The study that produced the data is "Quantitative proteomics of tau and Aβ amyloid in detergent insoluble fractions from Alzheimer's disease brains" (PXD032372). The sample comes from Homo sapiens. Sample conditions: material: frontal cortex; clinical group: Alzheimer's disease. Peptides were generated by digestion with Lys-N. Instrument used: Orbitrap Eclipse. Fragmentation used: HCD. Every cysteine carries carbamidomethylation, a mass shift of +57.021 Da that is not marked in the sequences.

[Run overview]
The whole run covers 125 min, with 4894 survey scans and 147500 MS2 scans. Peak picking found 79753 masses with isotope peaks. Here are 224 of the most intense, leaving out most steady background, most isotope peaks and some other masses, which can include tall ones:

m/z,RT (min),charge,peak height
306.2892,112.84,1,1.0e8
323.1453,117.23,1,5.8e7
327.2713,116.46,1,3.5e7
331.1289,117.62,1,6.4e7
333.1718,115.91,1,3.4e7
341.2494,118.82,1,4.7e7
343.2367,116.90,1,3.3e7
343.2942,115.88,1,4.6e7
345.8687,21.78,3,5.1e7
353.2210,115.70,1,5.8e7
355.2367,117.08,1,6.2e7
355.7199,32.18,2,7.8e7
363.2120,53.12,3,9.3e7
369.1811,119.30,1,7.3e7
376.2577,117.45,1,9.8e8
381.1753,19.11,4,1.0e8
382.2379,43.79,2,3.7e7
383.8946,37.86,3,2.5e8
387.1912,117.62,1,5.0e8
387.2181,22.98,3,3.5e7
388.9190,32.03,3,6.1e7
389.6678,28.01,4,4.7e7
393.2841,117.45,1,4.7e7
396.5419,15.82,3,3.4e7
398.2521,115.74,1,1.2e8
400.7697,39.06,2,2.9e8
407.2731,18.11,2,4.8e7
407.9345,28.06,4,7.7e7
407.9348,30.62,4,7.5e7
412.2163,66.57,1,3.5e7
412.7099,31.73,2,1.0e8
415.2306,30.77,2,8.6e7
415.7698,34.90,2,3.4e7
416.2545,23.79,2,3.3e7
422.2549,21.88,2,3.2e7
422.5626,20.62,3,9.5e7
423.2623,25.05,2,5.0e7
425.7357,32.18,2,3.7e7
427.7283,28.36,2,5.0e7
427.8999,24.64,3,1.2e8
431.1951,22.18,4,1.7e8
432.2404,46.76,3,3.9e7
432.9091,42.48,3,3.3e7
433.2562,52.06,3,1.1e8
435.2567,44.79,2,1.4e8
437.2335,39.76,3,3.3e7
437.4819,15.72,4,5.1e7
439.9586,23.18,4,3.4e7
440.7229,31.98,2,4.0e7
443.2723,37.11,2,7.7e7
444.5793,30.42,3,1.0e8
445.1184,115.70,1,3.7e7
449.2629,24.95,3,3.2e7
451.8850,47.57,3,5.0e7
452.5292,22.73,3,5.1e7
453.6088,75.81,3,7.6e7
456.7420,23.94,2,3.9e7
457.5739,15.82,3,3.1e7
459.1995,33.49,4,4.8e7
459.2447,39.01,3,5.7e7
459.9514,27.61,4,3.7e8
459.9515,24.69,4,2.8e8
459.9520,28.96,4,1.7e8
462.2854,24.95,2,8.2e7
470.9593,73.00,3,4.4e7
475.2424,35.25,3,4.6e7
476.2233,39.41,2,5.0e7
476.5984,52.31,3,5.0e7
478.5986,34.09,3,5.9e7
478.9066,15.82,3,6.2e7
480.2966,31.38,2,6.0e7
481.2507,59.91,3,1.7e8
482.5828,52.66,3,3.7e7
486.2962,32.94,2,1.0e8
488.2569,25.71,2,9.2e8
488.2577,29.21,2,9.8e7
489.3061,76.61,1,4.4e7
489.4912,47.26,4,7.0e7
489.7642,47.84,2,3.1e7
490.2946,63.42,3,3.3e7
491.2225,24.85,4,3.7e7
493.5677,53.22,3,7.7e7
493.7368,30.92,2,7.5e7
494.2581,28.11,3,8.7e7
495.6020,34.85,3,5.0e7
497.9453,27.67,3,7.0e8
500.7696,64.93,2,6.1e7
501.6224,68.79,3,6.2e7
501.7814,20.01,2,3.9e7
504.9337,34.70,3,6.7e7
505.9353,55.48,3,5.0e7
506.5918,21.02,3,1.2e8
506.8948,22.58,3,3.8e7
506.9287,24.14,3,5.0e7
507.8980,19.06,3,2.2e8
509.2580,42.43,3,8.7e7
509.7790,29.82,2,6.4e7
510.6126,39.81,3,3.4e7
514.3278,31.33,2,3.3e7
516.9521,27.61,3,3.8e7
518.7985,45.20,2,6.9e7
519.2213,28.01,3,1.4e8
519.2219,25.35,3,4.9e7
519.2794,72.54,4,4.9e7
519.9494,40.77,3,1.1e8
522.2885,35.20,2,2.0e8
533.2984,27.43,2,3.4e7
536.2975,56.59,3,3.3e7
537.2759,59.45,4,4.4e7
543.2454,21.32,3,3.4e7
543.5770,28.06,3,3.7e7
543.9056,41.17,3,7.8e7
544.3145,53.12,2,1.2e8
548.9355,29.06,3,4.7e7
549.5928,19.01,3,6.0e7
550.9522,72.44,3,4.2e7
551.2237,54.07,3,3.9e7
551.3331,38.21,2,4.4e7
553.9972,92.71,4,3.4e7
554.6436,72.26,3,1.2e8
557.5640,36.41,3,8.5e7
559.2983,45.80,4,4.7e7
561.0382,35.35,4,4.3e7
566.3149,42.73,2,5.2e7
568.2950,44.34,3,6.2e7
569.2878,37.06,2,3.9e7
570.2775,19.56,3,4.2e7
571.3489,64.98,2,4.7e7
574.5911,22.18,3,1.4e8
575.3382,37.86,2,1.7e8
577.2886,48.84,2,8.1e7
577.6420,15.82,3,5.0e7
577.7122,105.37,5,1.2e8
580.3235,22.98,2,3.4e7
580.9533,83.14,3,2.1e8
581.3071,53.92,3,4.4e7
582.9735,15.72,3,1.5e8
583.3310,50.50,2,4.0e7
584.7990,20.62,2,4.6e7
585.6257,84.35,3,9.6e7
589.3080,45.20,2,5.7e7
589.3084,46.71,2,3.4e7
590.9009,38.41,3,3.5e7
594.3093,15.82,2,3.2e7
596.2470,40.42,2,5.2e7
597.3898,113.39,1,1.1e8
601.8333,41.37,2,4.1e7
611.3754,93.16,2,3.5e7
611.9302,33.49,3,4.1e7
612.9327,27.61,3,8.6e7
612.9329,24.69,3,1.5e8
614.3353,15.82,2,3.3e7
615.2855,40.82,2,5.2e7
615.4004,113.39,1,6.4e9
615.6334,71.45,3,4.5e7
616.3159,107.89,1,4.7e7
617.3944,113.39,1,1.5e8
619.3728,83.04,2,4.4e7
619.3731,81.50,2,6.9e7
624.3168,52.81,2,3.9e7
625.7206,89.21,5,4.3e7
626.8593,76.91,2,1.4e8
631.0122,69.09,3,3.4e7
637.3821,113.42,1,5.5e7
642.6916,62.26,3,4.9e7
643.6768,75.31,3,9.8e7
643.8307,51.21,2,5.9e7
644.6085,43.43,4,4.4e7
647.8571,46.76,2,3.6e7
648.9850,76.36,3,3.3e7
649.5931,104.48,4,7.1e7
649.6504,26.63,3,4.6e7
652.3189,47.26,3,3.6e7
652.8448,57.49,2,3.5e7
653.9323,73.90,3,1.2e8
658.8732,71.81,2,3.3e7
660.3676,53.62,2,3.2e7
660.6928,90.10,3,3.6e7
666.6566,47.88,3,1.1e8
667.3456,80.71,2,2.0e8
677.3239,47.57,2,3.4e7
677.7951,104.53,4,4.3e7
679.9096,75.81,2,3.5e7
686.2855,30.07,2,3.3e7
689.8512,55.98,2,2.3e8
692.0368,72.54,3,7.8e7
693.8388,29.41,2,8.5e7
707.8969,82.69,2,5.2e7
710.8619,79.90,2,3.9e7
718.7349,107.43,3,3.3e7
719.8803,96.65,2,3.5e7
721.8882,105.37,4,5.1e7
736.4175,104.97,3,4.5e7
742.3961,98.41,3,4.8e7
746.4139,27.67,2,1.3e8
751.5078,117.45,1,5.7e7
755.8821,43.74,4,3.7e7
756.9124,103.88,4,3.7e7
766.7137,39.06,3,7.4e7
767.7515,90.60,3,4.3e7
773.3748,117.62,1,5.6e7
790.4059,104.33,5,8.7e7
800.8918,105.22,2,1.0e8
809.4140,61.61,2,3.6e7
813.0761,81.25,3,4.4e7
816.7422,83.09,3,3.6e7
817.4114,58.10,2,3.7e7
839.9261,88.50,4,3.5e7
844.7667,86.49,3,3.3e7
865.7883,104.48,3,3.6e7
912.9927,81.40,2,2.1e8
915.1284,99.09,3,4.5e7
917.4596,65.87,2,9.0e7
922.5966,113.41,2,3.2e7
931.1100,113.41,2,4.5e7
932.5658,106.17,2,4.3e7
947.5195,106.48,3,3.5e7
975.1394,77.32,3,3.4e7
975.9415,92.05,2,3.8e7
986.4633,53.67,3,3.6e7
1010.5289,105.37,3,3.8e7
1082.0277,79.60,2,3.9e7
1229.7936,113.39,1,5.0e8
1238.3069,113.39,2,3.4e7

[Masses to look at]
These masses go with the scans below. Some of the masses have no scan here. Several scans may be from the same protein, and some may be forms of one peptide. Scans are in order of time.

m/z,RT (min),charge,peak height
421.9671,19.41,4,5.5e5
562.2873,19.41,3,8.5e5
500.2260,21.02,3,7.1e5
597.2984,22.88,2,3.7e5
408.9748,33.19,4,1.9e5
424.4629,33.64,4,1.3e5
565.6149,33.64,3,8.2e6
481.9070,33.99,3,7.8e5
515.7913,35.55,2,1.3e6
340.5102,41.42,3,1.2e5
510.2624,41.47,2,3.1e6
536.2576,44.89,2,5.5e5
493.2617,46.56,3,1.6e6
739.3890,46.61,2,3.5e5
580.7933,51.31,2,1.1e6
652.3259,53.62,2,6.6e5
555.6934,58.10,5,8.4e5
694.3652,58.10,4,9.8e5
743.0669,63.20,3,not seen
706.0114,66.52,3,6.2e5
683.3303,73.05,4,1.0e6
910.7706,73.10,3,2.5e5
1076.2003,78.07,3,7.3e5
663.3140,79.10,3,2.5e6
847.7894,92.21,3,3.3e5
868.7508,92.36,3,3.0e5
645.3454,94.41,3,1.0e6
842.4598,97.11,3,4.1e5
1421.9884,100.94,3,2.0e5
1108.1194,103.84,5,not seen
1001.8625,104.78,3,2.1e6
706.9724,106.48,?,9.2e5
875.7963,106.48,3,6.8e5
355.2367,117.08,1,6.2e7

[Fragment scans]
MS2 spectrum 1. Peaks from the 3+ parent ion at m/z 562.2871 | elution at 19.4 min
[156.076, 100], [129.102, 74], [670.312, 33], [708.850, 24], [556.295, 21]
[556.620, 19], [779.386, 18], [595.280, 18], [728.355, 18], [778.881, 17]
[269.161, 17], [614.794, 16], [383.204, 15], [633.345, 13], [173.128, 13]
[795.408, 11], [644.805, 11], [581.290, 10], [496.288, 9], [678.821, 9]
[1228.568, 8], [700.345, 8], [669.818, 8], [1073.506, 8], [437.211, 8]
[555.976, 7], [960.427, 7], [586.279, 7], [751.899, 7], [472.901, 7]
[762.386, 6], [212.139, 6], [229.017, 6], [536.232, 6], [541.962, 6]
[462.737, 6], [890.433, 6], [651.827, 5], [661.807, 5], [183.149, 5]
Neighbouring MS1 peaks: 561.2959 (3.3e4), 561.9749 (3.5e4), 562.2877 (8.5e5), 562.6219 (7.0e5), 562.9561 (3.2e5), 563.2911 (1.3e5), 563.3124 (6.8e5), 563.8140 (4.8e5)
Sequences that fit:
* KTVQGSGHQEHINIH, near certain
Source protein: Src substrate cortactin (CTTN, Q14247)
Interpreted peaks:
156.08: y1
212.14: b2-H2O
269.16: y2
383.20: y3
437.21: y7-NH3(2+)
496.29: y4
556.62: precursor-NH3(3+)
586.28: y10(2+)
595.28: b11(2+)
614.79: y11(2+)
633.35: y5
651.83: b12(2+)
669.82: y12-H2O(2+)
670.31: y12-NH3(2+)
678.82: y12(2+)
700.35: b13-NH3(2+)
708.85: b13(2+)
728.36: y13(2+)
762.39: y6
778.88: y14(2+)
779.39: y14(2+)+i
795.41: b8
890.43: y7
1228.57: y11

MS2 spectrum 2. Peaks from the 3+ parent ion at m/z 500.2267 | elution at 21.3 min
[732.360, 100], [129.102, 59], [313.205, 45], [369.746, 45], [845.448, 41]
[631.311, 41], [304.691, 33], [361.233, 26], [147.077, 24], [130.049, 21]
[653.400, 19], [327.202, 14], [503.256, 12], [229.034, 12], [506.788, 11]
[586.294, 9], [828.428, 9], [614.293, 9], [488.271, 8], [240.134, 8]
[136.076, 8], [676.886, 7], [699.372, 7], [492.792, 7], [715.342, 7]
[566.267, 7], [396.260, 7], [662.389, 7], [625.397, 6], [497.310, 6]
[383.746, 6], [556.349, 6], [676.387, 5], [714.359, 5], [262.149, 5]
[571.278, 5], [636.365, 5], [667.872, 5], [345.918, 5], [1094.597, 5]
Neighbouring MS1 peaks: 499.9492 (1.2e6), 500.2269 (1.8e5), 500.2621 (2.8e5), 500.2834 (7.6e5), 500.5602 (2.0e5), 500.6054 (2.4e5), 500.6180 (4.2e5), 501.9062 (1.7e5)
Sequences that fit: unassigned
Seems to contain ions of: KEKGPILTQREAQ (3+), giving y1 147.08, y4 503.26, y5 631.31, b6 653.40, y6 732.36, y7 845.45

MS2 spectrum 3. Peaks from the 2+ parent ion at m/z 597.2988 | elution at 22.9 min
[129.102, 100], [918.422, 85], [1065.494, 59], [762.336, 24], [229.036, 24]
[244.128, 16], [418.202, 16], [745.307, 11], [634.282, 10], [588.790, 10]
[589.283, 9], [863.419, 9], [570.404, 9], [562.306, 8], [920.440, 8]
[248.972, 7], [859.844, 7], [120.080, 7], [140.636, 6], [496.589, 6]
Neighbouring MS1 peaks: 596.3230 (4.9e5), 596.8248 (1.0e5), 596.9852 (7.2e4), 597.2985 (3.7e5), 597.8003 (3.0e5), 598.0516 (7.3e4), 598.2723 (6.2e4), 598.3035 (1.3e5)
Sequences that fit:
* KFGVQTDRQD, likely
* KFGVQSERQD, long shot
Source protein: Src substrate cortactin (CTTN, Q14247), if the peptide is right
Interpreted peaks (first sequence):
120.08: immonium F
418.20: y3
588.79: precursor-NH3(2+)
634.28: y5
745.31: y6-NH3
762.34: y6
918.42: y8
1065.49: y9

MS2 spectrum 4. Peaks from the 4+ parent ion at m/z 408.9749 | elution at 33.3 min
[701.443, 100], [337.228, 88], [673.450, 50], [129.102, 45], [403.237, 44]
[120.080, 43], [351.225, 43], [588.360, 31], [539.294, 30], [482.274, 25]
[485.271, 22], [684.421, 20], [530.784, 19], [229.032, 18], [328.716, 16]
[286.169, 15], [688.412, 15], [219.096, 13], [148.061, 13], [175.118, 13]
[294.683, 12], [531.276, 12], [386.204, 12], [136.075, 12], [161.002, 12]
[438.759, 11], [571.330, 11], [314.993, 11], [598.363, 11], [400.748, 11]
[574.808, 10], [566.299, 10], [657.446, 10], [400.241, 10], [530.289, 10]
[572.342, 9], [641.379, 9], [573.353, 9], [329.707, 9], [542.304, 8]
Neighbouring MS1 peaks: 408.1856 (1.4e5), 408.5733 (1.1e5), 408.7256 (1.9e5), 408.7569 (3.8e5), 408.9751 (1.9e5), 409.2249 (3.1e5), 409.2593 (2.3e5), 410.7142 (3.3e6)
Sequences that fit:
* KEQVANSAFVERVR, near certain
Source protein: Heat shock protein HSP 90-beta (HSP90AB1, P08238) (or a close relative)
Interpreted peaks:
120.08: immonium F
175.12: y1
329.71: y5(2+)
386.20: b3
403.24: y6(2+)
438.76: y7(2+)
482.27: y8(2+)
485.27: b4
530.29: y9-H2O(2+)
530.78: y9-NH3(2+)
539.29: y9(2+)
542.30: y4-NH3
566.30: y10-NH3(2+)
574.81: y10(2+)
641.38: y5-NH3

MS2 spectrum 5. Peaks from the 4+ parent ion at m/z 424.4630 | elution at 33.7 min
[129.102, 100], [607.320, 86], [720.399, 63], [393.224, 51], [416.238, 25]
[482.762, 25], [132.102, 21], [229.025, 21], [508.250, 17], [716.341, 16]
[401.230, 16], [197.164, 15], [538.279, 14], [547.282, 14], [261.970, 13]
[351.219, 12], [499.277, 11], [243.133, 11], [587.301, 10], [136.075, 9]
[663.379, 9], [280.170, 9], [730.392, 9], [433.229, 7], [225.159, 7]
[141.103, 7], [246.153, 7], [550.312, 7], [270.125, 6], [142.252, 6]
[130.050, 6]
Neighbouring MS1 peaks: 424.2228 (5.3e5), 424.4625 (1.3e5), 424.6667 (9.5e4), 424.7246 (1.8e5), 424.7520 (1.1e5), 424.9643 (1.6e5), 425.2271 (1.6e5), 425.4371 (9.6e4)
Sequences that fit:
* KEDQTEYLEERRV, very likely
Source protein: Heat shock protein HSP 90-beta (HSP90AB1, P08238) (or a close relative)
Interpreted peaks:
136.08: immonium Y
280.17: y4(2+)
401.23: y6(2+)
482.76: y7(2+)
538.28: y8-H2O(2+)
547.28: y8(2+)

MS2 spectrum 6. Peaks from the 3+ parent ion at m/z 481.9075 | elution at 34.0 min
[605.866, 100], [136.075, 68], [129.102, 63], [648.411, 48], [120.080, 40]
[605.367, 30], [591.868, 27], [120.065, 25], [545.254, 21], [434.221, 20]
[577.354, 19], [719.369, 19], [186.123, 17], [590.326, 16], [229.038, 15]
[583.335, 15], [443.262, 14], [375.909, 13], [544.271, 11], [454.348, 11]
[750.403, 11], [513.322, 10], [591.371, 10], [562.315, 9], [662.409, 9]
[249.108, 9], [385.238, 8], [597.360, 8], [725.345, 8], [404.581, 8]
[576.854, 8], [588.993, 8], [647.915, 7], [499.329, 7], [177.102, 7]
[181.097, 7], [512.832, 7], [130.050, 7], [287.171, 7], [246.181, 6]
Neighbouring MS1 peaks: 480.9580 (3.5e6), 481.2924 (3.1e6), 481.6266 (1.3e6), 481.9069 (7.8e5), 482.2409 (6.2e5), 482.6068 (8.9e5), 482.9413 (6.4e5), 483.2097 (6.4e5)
Sequences that fit:
* KSAVGFEYQGKTE, near certain
Source protein: Src substrate cortactin (CTTN, Q14247)
Interpreted peaks:
120.08: immonium F
130.05: y1-H2O
136.08: immonium Y
249.11: y2
287.17: b3
434.22: y4
443.26: b5
544.27: y5-H2O
545.25: y5-NH3
590.33: b6
719.37: b7
725.35: y6

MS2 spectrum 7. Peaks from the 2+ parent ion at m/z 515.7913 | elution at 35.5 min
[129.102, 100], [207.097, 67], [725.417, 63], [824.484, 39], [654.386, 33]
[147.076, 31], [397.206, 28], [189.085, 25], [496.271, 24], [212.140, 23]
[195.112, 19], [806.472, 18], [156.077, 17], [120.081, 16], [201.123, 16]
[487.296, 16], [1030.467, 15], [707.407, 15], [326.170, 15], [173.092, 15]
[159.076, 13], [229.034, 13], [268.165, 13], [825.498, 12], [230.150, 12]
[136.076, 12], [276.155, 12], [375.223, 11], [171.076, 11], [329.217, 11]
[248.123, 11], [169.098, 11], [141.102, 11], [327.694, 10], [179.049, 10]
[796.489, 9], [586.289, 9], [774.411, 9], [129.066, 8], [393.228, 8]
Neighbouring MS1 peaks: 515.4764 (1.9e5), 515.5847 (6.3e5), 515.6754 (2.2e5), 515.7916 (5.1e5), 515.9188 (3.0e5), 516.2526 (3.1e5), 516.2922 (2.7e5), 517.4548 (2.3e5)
Sequences that fit:
* KTVPVEAVTS, near certain
Source protein: Src substrate cortactin (CTTN, Q14247)
Interpreted peaks:
189.09: y2-H2O
207.10: y2
212.14: b2-H2O
230.15: b2
326.17: internal PVE
327.69: b6(2+)
329.22: b3
397.21: internal PVEA
654.39: b6
707.41: b7-H2O
725.42: b7
796.49: a8
806.47: b8-H2O
824.48: b8

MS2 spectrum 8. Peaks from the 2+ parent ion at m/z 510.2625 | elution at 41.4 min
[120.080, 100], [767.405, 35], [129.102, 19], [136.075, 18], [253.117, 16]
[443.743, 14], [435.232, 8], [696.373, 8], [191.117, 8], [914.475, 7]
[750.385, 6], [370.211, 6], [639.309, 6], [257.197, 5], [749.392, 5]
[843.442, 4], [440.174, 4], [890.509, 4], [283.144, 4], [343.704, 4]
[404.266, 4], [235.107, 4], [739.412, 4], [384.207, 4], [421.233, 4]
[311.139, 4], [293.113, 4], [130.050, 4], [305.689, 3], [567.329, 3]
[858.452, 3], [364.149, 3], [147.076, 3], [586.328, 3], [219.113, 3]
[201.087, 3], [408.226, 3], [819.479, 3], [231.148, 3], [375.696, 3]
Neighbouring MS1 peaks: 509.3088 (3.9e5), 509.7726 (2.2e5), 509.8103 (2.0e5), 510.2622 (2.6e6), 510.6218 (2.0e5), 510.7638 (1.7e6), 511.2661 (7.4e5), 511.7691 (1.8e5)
Sequences that fit:
* KKFYEAFS, near certain
Source protein: Heat shock protein HSP 90-beta (HSP90AB1, P08238)
Interpreted peaks:
120.08: immonium F
136.08: immonium Y
191.12: internal AF-CO
201.09: internal EA
219.11: internal AF
235.11: y2-H2O
253.12: y2
257.20: b2
283.14: internal FY-CO
293.11: internal YE
311.14: internal FY
364.15: internal YEA
375.70: b6-NH3(2+)
384.21: b6(2+)
404.27: b3
567.33: b4
696.37: b5
739.41: a6
749.39: b6-H2O
750.39: b6-NH3
767.41: b6
914.48: b7

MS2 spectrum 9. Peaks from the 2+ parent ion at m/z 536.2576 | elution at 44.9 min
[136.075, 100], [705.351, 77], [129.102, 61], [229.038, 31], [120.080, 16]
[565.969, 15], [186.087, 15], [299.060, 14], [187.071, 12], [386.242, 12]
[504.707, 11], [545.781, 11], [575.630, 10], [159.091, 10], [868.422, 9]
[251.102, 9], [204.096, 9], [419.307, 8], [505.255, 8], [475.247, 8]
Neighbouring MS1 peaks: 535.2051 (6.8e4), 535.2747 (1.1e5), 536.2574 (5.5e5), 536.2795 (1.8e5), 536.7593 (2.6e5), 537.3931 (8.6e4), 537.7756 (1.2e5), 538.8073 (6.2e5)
Sequences that fit:
* KSAVGFDYQG, very likely
Source protein: Src substrate cortactin (CTTN, Q14247)
Interpreted peaks:
120.08: immonium F
136.08: immonium Y
186.09: y2-H2O
187.07: y2-NH3
204.10: y2
386.24: b4
705.35: b7
868.42: b8

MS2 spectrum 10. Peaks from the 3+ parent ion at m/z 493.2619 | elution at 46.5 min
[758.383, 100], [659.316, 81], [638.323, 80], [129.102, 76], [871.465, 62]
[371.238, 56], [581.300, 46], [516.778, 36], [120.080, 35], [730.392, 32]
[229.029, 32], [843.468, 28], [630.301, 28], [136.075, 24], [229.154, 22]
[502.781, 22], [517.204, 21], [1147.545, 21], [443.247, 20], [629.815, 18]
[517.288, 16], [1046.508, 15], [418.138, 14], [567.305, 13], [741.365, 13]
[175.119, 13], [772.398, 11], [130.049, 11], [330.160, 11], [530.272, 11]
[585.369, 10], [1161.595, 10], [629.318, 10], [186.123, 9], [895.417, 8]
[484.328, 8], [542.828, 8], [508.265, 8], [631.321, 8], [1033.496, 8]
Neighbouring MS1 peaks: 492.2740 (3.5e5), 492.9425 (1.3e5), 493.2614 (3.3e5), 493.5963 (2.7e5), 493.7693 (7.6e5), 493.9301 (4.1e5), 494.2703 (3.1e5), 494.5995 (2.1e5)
Sequences that fit:
* KTSNIRANFENLA, very likely
Source protein: Src substrate cortactin (CTTN, Q14247)
Interpreted peaks:
120.08: immonium F
443.25: b8(2+)
508.27: b9-NH3(2+)
516.78: b9(2+)
581.30: b10(2+)
629.32: b11-H2O(2+)
629.82: b11-NH3(2+)
638.32: b11(2+)
1161.60: b10

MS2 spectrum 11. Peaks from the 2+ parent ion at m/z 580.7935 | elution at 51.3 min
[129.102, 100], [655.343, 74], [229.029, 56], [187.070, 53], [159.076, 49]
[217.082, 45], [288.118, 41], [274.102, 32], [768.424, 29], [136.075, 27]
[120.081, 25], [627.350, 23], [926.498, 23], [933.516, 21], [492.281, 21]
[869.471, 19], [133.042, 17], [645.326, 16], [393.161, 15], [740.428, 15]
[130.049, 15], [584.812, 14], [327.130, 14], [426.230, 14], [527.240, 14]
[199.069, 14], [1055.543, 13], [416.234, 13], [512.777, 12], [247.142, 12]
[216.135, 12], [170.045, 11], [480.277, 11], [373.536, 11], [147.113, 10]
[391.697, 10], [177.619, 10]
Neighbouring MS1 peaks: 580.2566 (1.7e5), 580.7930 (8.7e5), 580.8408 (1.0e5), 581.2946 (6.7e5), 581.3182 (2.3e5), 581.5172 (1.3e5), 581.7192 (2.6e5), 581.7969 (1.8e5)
Sequences that fit:
* KSIYYITGES, near certain
Source protein: Heat shock protein HSP 90-beta (HSP90AB1, P08238) (or a close relative)
Interpreted peaks:
136.08: immonium Y
216.14: b2
217.08: y2-H2O
274.10: y3-H2O
288.12: internal TGE
393.16: y4
426.23: b7-H2O(2+)
492.28: b4
627.35: a5
655.34: b5
740.43: a6
768.42: b6
869.47: b7
926.50: b8
1055.54: b9

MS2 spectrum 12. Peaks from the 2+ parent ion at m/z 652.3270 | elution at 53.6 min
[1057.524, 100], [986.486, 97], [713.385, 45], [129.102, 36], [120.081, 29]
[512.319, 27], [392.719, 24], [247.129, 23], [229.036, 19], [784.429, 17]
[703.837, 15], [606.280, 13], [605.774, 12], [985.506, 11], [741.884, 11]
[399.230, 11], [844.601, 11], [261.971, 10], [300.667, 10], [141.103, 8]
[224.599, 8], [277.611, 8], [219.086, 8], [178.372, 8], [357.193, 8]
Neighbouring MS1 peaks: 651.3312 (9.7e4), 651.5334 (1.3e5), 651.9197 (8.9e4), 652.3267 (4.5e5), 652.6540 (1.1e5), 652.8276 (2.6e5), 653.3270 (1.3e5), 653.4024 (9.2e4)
Sequences that fit:
* RELISNASDALD, near certain
Source protein: Heat shock protein HSP 90-beta (HSP90AB1, P08238) (or a close relative)
Interpreted peaks:
247.13: y2
392.72: b7(2+)
399.23: b3
512.32: b4
713.39: b6
784.43: b7
986.49: b9
1057.52: b10

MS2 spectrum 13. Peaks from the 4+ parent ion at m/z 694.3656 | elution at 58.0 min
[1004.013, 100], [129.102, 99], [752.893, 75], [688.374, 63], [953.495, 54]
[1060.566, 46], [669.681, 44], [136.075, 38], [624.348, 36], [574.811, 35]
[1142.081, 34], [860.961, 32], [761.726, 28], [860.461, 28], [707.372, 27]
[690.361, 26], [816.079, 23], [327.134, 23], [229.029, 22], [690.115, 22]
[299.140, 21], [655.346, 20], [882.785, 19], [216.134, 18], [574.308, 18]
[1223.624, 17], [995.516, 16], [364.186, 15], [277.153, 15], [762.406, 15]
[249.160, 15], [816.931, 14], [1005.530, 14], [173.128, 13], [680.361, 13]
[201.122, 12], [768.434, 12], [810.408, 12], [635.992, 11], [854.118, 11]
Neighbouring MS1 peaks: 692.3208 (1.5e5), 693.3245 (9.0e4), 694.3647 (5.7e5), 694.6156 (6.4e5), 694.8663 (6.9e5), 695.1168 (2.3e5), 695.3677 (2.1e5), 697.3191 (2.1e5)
Compared with scan 11, the neutral mass is about 1613.86 Da heavier. Shared peaks include that scan's b2, b5 and b6.
Sequences that fit:
* KSIYYITGESKEQVANSAFVERVR, near certain
Source protein: Heat shock protein HSP 90-beta (HSP90AB1, P08238)
Interpreted peaks:
136.08: immonium Y
173.13: internal SI-CO
201.12: internal SI
216.13: b2
249.16: internal IY-CO
277.15: internal IY
299.14: internal YY-CO
327.13: internal YY
364.19: internal SIY
574.81: y10(2+)
624.35: y11(2+)
635.99: y17(3+)
655.35: b5
669.68: y18(3+)
688.37: y12(2+)
690.12: precursor-NH3(4+)
690.36: precursor-NH3(4+)+i
707.37: y19(3+)
752.89: y13(2+)
761.73: y20(3+)
768.43: b6
816.08: y21(3+)
816.93: y14(2+)
860.46: y15(2+)
860.96: y15(2+)+i
882.79: y23(3+)
953.50: y17(2+)
995.52: y18-NH3(2+)
1004.01: y18(2+)
1060.57: y19(2+)
1142.08: y20(2+)
1223.62: y21(2+)

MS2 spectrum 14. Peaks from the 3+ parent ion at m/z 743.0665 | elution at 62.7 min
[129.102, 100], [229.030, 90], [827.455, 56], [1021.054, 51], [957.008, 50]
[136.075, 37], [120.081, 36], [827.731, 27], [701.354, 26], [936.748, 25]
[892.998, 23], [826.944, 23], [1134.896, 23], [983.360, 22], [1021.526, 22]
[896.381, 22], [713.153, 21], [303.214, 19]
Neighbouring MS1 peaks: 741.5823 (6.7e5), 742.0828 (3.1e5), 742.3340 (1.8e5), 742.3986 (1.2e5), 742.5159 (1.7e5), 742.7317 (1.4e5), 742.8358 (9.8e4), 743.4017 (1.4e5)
Sequences that fit: unidentified

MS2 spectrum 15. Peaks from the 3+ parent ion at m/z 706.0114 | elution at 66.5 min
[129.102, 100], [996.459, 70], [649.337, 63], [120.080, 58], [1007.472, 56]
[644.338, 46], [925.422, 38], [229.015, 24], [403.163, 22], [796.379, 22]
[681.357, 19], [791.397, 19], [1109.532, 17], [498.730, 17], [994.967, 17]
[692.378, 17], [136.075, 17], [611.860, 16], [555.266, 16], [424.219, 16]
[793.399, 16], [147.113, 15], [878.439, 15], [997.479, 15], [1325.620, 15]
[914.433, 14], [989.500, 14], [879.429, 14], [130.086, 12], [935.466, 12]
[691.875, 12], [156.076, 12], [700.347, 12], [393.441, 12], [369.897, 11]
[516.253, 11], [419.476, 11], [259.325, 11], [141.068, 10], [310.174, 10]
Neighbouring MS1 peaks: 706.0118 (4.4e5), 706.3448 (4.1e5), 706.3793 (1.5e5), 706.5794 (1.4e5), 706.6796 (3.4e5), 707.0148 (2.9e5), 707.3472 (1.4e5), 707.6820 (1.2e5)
Sequences that fit:
* KCLELFSELAEDKENYK, near certain
Source protein: Heat shock protein HSP 90-beta (HSP90AB1, P08238)
Interpreted peaks:
120.08: immonium F
129.10: y1-H2O
130.09: y1-NH3
136.08: immonium Y
147.11: y1
310.17: y2
403.16: internal CLE
424.22: y3
498.73: y8(2+)
555.27: y9(2+)
644.34: b5
681.36: y5
700.35: precursor-NH3(3+)
791.40: b6
793.40: y13(2+)
796.38: y6
878.44: b7
914.43: y15(2+)
925.42: y7
996.46: y8
1007.47: b8
1109.53: y9
1325.62: y11

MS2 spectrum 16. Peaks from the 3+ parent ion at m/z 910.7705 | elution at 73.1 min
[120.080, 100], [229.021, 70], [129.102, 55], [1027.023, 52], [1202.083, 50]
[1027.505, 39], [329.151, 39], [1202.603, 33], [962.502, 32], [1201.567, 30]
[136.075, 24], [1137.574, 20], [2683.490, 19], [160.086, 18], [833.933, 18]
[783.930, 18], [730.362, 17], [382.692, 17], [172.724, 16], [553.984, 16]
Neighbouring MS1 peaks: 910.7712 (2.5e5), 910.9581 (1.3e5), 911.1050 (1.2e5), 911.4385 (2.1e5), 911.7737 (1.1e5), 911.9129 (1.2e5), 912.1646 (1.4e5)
Sequences that fit:
* KTKPIWTRNPDDITQEEYGEFY, toss-up
Source protein: Heat shock protein HSP 90-beta (HSP90AB1, P08238), if the peptide is right
Interpreted peaks:
120.08: immonium F
136.08: immonium Y
329.15: y2
962.50: b16(2+)
1027.02: b17(2+)

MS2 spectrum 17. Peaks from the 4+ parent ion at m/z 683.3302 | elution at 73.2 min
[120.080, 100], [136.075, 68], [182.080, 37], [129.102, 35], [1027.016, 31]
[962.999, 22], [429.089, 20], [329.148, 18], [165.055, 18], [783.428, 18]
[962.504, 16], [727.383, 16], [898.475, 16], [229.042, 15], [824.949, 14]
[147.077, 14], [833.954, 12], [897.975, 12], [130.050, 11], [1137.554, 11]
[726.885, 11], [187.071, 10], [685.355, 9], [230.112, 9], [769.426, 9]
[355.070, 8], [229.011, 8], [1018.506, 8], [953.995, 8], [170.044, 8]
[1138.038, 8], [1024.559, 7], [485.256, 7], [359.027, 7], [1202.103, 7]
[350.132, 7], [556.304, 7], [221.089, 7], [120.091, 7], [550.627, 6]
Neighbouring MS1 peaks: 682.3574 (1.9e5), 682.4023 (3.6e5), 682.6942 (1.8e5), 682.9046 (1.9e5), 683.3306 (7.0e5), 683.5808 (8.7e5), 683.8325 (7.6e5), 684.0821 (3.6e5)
Sequences that fit:
* KTKPIWTRNPDDITQEEYGEFY, very likely
Source protein: Heat shock protein HSP 90-beta (HSP90AB1, P08238)
Interpreted peaks:
120.08: immonium F
136.08: immonium Y
182.08: y1
187.07: internal GE
230.11: internal TQ
329.15: y2
556.30: b14(3+)
726.89: b12(2+)
727.38: b12(2+)+i
783.43: b13(2+)
824.95: b14-H2O(2+)
833.95: b14(2+)
897.98: b15(2+)
898.48: b15(2+)+i
954.00: b16-NH3(2+)
962.50: b16(2+)
963.00: b16(2+)+i
1018.51: b17-NH3(2+)
1027.02: b17(2+)

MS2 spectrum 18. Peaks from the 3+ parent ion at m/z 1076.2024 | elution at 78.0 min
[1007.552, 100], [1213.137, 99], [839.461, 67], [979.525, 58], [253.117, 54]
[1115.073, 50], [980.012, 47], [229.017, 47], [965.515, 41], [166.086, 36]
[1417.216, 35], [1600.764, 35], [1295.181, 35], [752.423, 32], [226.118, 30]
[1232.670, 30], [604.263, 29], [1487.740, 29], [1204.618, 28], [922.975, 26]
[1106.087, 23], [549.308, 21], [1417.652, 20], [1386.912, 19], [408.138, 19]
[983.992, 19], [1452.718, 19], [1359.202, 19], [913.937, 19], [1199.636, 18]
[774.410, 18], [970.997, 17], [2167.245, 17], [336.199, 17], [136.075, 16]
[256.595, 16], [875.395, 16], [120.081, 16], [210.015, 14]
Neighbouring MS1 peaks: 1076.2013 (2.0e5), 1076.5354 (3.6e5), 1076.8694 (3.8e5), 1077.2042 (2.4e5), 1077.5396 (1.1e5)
Sequences that fit:
* KTQTPPVSPAPQPTEERLPSSPVYEDAASF, very likely
Source protein: Src substrate cortactin (CTTN, Q14247)
Interpreted peaks:
120.08: immonium F
136.08: immonium Y
166.09: y1
226.12: internal PQ
253.12: y2
408.14: internal YED
604.26: internal PVYED
752.42: b7
839.46: b8
922.98: b17(2+)
971.00: b18-NH3(2+)
979.53: b18(2+)
1007.55: b10
1115.07: b21(2+)
1204.62: b23-NH3(2+)
1213.14: b23(2+)
1232.67: b12
1359.20: b25(2+)
1487.74: b28(2+)

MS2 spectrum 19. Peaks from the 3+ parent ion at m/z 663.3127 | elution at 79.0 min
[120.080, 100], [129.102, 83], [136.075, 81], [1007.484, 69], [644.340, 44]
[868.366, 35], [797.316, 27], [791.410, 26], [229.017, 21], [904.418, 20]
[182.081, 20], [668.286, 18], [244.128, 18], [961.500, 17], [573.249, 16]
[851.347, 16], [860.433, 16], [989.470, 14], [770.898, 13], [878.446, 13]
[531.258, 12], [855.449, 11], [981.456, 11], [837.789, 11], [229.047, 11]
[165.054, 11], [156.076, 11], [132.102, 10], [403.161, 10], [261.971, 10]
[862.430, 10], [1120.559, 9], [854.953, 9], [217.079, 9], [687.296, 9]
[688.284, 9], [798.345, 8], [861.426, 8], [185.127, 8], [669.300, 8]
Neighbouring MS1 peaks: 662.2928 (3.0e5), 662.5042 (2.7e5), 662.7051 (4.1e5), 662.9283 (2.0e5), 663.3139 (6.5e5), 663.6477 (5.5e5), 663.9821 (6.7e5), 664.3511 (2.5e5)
Compared with scan 15, this peptide measures about 128.10 Da lighter. Shared peaks include scan 15's b5, b6, b7 and b8. Moved by the same mass: scan 15's y2 to 182.08 (y1 here), y6 to 668.29 (y5 here), y8 to 868.37 (y7 here), y9 to 981.46 (y8 here).
Sequences that fit:
* KCLELFSELAEDKENY, near certain
Source protein: Heat shock protein HSP 90-beta (HSP90AB1, P08238)
Interpreted peaks:
120.08: immonium F
136.08: immonium Y
182.08: y1
185.13: internal LA
244.13: internal DK
403.16: internal CLE
531.26: b4
644.34: b5
668.29: y5
791.41: b6
851.35: y7-NH3
860.43: b7-H2O
868.37: y7
878.45: b7
981.46: y8
989.47: b8-H2O
1007.48: b8
1120.56: b9

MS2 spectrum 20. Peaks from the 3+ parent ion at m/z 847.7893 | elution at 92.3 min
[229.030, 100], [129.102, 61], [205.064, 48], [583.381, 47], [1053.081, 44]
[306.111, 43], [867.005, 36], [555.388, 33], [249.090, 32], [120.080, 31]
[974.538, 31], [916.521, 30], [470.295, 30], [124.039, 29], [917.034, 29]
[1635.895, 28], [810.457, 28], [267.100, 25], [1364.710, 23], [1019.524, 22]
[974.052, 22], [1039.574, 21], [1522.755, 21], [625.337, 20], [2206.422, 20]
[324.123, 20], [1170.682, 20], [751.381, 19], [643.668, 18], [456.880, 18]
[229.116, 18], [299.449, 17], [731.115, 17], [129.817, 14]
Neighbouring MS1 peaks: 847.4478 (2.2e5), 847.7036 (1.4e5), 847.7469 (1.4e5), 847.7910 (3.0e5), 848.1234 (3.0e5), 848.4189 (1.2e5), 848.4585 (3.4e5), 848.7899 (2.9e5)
Sequences that fit:
* KIDIIPNPQERTLTLVDTGIGM(+15.99)T, very likely
Source protein: Heat shock protein HSP 90-beta (HSP90AB1, P08238)
Interpreted peaks:
249.09: y2-H2O
267.10: y2
306.11: y3-H2O
324.12: y3
470.30: b4
555.39: a5
583.38: b5
810.46: b14(2+)
867.01: b15(2+)
916.52: b16(2+)
974.05: b17(2+)
1053.08: b19(2+)
1522.76: y14

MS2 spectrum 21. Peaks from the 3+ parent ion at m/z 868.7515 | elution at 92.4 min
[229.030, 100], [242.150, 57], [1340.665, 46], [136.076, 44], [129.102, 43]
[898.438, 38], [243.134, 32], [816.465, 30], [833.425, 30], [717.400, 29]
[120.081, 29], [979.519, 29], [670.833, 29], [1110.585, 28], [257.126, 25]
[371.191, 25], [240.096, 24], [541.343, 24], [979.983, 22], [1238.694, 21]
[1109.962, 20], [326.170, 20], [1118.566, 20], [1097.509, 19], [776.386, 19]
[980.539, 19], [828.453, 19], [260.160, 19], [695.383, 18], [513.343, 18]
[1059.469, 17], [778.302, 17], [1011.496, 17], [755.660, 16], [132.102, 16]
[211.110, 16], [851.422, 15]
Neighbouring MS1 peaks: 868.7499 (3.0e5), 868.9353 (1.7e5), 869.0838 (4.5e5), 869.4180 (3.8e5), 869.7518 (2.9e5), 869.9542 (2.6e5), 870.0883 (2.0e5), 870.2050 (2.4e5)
Sequences that fit:
* KRGFEVVYMTEPIDEYCVQQL, very likely
Source protein: Heat shock protein HSP 90-beta (HSP90AB1, P08238)
Interpreted peaks:
120.08: immonium F
132.10: y1
136.08: immonium Y
242.15: y2-H2O
243.13: y2-NH3
260.16: y2
326.17: internal PID
371.19: y3-NH3
670.83: b11(2+)
717.40: b6
778.30: internal PIDEYC
816.47: b7
833.43: b14(2+)
979.52: b8
1059.47: b17(2+)
1110.59: b9
1340.67: b11

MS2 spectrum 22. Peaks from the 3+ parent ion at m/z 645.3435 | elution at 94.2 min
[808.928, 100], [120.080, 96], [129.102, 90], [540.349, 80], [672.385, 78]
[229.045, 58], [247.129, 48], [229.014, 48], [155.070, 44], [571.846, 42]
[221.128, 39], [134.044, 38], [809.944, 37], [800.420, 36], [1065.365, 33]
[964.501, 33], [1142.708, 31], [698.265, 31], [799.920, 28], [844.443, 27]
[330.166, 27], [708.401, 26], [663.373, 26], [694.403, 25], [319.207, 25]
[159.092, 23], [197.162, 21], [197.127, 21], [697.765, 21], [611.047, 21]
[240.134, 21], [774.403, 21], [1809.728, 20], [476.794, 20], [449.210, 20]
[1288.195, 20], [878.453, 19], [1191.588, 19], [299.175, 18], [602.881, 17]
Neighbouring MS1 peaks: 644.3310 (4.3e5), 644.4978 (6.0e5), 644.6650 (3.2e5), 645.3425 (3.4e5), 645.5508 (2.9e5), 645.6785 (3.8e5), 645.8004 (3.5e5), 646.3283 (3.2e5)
Sequences that fit:
* KEIFLRELISNASDALD, very likely
Source protein: Heat shock protein HSP 90-beta (HSP90AB1, P08238) (or a close relative)
Interpreted peaks:
120.08: immonium F
134.04: y1
240.13: b2-H2O
247.13: y2
571.85: b9(2+)
663.37: b11-H2O(2+)
672.39: b11(2+)
799.92: b14-H2O(2+)
800.42: b14-NH3(2+)
808.93: b14(2+)
844.44: b15(2+)
1142.71: b9

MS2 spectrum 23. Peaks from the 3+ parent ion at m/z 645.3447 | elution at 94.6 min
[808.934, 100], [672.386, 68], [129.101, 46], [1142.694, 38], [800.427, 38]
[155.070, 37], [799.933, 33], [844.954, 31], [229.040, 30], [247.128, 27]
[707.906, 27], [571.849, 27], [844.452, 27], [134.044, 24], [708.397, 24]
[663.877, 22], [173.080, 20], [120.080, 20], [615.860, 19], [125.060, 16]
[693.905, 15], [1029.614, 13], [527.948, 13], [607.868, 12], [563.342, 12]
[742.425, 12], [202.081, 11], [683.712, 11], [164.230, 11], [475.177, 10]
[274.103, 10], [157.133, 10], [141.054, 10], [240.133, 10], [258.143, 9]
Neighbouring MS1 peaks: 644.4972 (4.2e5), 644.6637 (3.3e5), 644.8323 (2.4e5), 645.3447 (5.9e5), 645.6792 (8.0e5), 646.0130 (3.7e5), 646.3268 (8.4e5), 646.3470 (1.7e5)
The same precursor as scan 22 and at about the same time. Recurring here: that scan's b9, b9(2+), b11(2+), b14(2+), b15(2+), y1 and y2.
Sequences that fit:
* KEIFLRELISNASDALD, near certain
Source protein: Heat shock protein HSP 90-beta (HSP90AB1, P08238) (or a close relative)
Interpreted peaks:
120.08: immonium F
134.04: y1
202.08: internal SN
240.13: b2-H2O
247.13: y2
258.14: b2
274.10: internal ASD
571.85: b9(2+)
663.88: b11-NH3(2+)
672.39: b11(2+)
707.91: b12(2+)
799.93: b14-H2O(2+)
800.43: b14-NH3(2+)
808.93: b14(2+)
844.45: b15(2+)
844.95: b15(2+)+i
1029.61: b8
1142.69: b9

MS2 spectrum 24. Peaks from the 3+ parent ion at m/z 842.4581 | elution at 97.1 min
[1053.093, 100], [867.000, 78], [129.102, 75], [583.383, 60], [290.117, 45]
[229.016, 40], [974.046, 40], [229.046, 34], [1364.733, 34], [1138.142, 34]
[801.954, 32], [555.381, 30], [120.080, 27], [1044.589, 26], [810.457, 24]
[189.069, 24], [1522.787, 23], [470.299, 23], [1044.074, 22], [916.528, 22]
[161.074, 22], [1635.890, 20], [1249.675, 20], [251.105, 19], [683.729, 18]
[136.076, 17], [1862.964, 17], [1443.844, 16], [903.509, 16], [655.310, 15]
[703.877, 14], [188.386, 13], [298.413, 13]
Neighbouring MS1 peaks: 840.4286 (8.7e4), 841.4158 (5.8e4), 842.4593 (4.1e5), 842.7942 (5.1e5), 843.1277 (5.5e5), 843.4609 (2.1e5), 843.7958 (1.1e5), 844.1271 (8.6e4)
Compared with scan 20, this peptide measures about 15.99 Da lighter. The peaks in common include that scan's b4, b5, b14(2+), b15(2+), b16(2+), b17(2+) and b19(2+). Shifted by that mass: scan 20's y2 to 251.11.
Sequences that fit:
* KIDIIPNPQERTLTLVDTGIGMT, very likely
Source protein: Heat shock protein HSP 90-beta (HSP90AB1, P08238)
Interpreted peaks:
161.07: internal GM-CO
189.07: internal GM
251.11: y2
290.12: y3-H2O
470.30: b4
583.38: b5
801.95: b14-NH3(2+)
810.46: b14(2+)
867.00: b15(2+)
916.53: b16(2+)
974.05: b17(2+)
1044.07: b19-H2O(2+)
1044.59: b19-NH3(2+)
1053.09: b19(2+)
1138.14: b21(2+)

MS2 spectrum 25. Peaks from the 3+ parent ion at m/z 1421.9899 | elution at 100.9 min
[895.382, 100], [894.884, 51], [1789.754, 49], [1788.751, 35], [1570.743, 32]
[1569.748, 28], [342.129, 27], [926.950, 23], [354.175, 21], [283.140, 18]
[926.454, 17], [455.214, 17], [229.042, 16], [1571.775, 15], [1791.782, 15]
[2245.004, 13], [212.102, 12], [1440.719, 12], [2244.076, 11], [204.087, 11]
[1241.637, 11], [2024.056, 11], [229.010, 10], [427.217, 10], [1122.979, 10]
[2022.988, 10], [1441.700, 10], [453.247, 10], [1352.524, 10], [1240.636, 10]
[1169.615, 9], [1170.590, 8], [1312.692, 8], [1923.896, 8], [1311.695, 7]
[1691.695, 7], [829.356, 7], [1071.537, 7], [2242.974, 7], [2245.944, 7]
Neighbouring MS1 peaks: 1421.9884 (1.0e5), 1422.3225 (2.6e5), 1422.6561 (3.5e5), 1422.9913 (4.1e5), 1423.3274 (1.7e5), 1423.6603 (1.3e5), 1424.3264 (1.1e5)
Sequences that fit:
* KLGLGIDEDEVAAEEPNAAVPDEIPPLEGDEDASRMEEVD, very likely
Source protein: Heat shock protein HSP 90-beta (HSP90AB1, P08238)
Interpreted peaks:
283.14: internal PNA
342.13: internal PDE
354.18: internal PNAA
453.25: internal PNAAV
455.21: internal PDEI
894.88: y16(2+)
895.38: y16(2+)+i
926.45: b18(2+)
926.95: b18(2+)+i
1169.62: b11
1240.64: b12
1241.64: b12+i
1311.70: b13
1312.69: b13+i
1352.52: y12
1440.72: b14
1569.75: b15
1570.74: b15+i
1691.70: y15
1788.75: y16
1789.75: y16+i
2242.97: y20

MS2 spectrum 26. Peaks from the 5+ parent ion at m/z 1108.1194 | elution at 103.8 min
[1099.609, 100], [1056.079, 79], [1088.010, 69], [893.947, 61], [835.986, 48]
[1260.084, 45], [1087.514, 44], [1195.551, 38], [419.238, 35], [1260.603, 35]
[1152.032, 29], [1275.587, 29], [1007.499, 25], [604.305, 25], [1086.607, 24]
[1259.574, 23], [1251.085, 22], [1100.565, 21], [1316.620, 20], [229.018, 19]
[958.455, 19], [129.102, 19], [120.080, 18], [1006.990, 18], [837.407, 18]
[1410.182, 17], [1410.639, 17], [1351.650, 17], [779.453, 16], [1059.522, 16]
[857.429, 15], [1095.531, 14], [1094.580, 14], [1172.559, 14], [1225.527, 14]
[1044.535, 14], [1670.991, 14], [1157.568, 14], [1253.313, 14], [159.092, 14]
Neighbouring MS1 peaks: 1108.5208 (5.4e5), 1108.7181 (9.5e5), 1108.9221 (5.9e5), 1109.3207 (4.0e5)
Sequences that fit: no peptide assigned

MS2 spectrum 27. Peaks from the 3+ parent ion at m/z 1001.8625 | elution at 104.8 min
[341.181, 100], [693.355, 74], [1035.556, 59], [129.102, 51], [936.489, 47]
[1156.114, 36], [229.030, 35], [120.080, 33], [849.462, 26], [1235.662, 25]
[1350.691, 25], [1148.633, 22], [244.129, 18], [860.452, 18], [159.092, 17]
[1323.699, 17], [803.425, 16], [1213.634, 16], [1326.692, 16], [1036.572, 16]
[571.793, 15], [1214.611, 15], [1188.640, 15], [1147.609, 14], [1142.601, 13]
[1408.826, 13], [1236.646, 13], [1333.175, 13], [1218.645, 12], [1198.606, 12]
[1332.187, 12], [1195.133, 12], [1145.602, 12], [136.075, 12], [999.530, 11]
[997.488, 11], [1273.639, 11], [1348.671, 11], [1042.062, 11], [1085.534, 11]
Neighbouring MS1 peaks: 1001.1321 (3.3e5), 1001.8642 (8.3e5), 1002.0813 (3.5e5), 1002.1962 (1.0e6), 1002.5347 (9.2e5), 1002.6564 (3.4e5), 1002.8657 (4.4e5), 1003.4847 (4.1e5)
Sequences that fit:
* KTPESFLGPNAALVDLDSLVSRPGPTPPGA, very likely
Source protein: Epsin-1 (EPN1, Q9Y6I3)
Interpreted peaks:
120.08: immonium F
244.13: y3
341.18: y4
571.79: b11(2+)
693.36: y8
803.43: b7
849.46: y9
860.45: b8
936.49: y10
1035.56: y11
1142.60: b11
1147.61: b22-NH3(2+)
1148.63: y12
1156.11: b22(2+)
1213.63: b12
1218.65: y13-NH3
1235.66: y13
1323.70: b26-NH3(2+)
1326.69: b13
1332.19: b26(2+)
1350.69: y14

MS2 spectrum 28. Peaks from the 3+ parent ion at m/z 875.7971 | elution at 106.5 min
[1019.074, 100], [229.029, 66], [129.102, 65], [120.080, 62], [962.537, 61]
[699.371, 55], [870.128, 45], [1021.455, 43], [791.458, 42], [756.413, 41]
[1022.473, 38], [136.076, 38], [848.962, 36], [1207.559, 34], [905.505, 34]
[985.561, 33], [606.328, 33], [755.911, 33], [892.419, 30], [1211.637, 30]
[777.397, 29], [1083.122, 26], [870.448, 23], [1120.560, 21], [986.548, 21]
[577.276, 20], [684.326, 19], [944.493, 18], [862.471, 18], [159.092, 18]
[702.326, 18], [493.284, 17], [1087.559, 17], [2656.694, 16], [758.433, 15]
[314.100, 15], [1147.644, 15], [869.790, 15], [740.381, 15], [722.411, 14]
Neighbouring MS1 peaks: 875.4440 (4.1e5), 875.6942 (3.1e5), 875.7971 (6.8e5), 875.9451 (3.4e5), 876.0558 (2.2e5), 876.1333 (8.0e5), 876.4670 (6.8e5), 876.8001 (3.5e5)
Sequences that fit:
* (+42.01)-SDSEKLNLDSIIGRLLEVQGSRPG, very likely
Source protein: Serine/threonine-protein phosphatase PP1-alpha catalytic subunit (PPP1CA, P62136)
Interpreted peaks:
314.10: b3-H2O
684.33: b6-H2O
702.33: b6
777.40: b14-NH3(2+)
791.46: y15(2+)
848.96: y16(2+)
869.79: precursor-H2O(3+)
870.13: precursor-NH3(3+)
905.51: y17(2+)
962.54: y18(2+)
1019.07: y19(2+)
1083.12: y20(2+)
1147.64: y21(2+)

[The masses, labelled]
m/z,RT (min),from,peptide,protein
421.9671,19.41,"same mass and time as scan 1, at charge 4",KTVQGSGHQEHINIH,CTTN
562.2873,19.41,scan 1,KTVQGSGHQEHINIH,CTTN
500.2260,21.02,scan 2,unknown,-
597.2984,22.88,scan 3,KFGVQTDRQD (uncertain),"CTTN, if the peptide is right"
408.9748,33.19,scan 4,KEQVANSAFVERVR,HSP90AB1 (or a close relative)
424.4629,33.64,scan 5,KEDQTEYLEERRV,HSP90AB1 (or a close relative)
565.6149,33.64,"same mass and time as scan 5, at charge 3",KEDQTEYLEERRV,HSP90AB1 (or a close relative)
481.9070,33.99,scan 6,KSAVGFEYQGKTE,CTTN
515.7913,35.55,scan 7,KTVPVEAVTS,CTTN
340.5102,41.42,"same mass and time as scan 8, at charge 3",KKFYEAFS,HSP90AB1
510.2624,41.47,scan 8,KKFYEAFS,HSP90AB1
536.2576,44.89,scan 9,KSAVGFDYQG,CTTN
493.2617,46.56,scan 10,KTSNIRANFENLA,CTTN
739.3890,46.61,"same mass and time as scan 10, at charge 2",KTSNIRANFENLA,CTTN
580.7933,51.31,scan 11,KSIYYITGES,HSP90AB1 (or a close relative)
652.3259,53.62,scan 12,RELISNASDALD,HSP90AB1 (or a close relative)
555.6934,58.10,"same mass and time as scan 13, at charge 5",KSIYYITGESKEQVANSAFVERVR,HSP90AB1
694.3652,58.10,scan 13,KSIYYITGESKEQVANSAFVERVR,HSP90AB1
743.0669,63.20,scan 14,unknown,-
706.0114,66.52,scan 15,KCLELFSELAEDKENYK,HSP90AB1
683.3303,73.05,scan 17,KTKPIWTRNPDDITQEEYGEFY,HSP90AB1
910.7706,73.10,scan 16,KTKPIWTRNPDDITQEEYGEFY (uncertain),"HSP90AB1, if the peptide is right"
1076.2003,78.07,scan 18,KTQTPPVSPAPQPTEERLPSSPVYEDAASF,CTTN
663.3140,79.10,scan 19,KCLELFSELAEDKENY,HSP90AB1
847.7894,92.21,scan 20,KIDIIPNPQERTLTLVDTGIGM(+15.99)T,HSP90AB1
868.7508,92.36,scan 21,KRGFEVVYMTEPIDEYCVQQL,HSP90AB1
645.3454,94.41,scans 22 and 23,KEIFLRELISNASDALD,HSP90AB1 (or a close relative)
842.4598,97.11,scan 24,KIDIIPNPQERTLTLVDTGIGMT,HSP90AB1
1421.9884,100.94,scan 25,KLGLGIDEDEVAAEEPNAAVPDEIPPLEGDEDASRMEEVD,HSP90AB1
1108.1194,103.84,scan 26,unknown,-
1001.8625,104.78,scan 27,KTPESFLGPNAALVDLDSLVSRPGPTPPGA,EPN1
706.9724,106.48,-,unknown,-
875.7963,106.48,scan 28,(+42.01)-SDSEKLNLDSIIGRLLEVQGSRPG,PPP1CA
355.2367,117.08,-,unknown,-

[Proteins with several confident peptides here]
- Scans 1, 6, 7, 9, 10 and 18: 6 peptides of Src substrate cortactin (CTTN, Q14247). These scans cover residues 42-56, 171-180, 208-220, 336-358 and 398-427 of its 550 residues. Scan 3 may belong here too.
- Scans 4, 5, 8, 11, 12, 13, 15, 17, 19, 20, 21, 22, 23, 24 and 25: 13 peptides of Heat shock protein HSP 90-beta (HSP90AB1, P08238). These scans cover residues 36-52, 72-94, 186-198, 284-305, 411-434, 481-525 and 685-724 of its 724 residues. 5 of the peptides could also come from a close relative. Scan 16 may belong here too.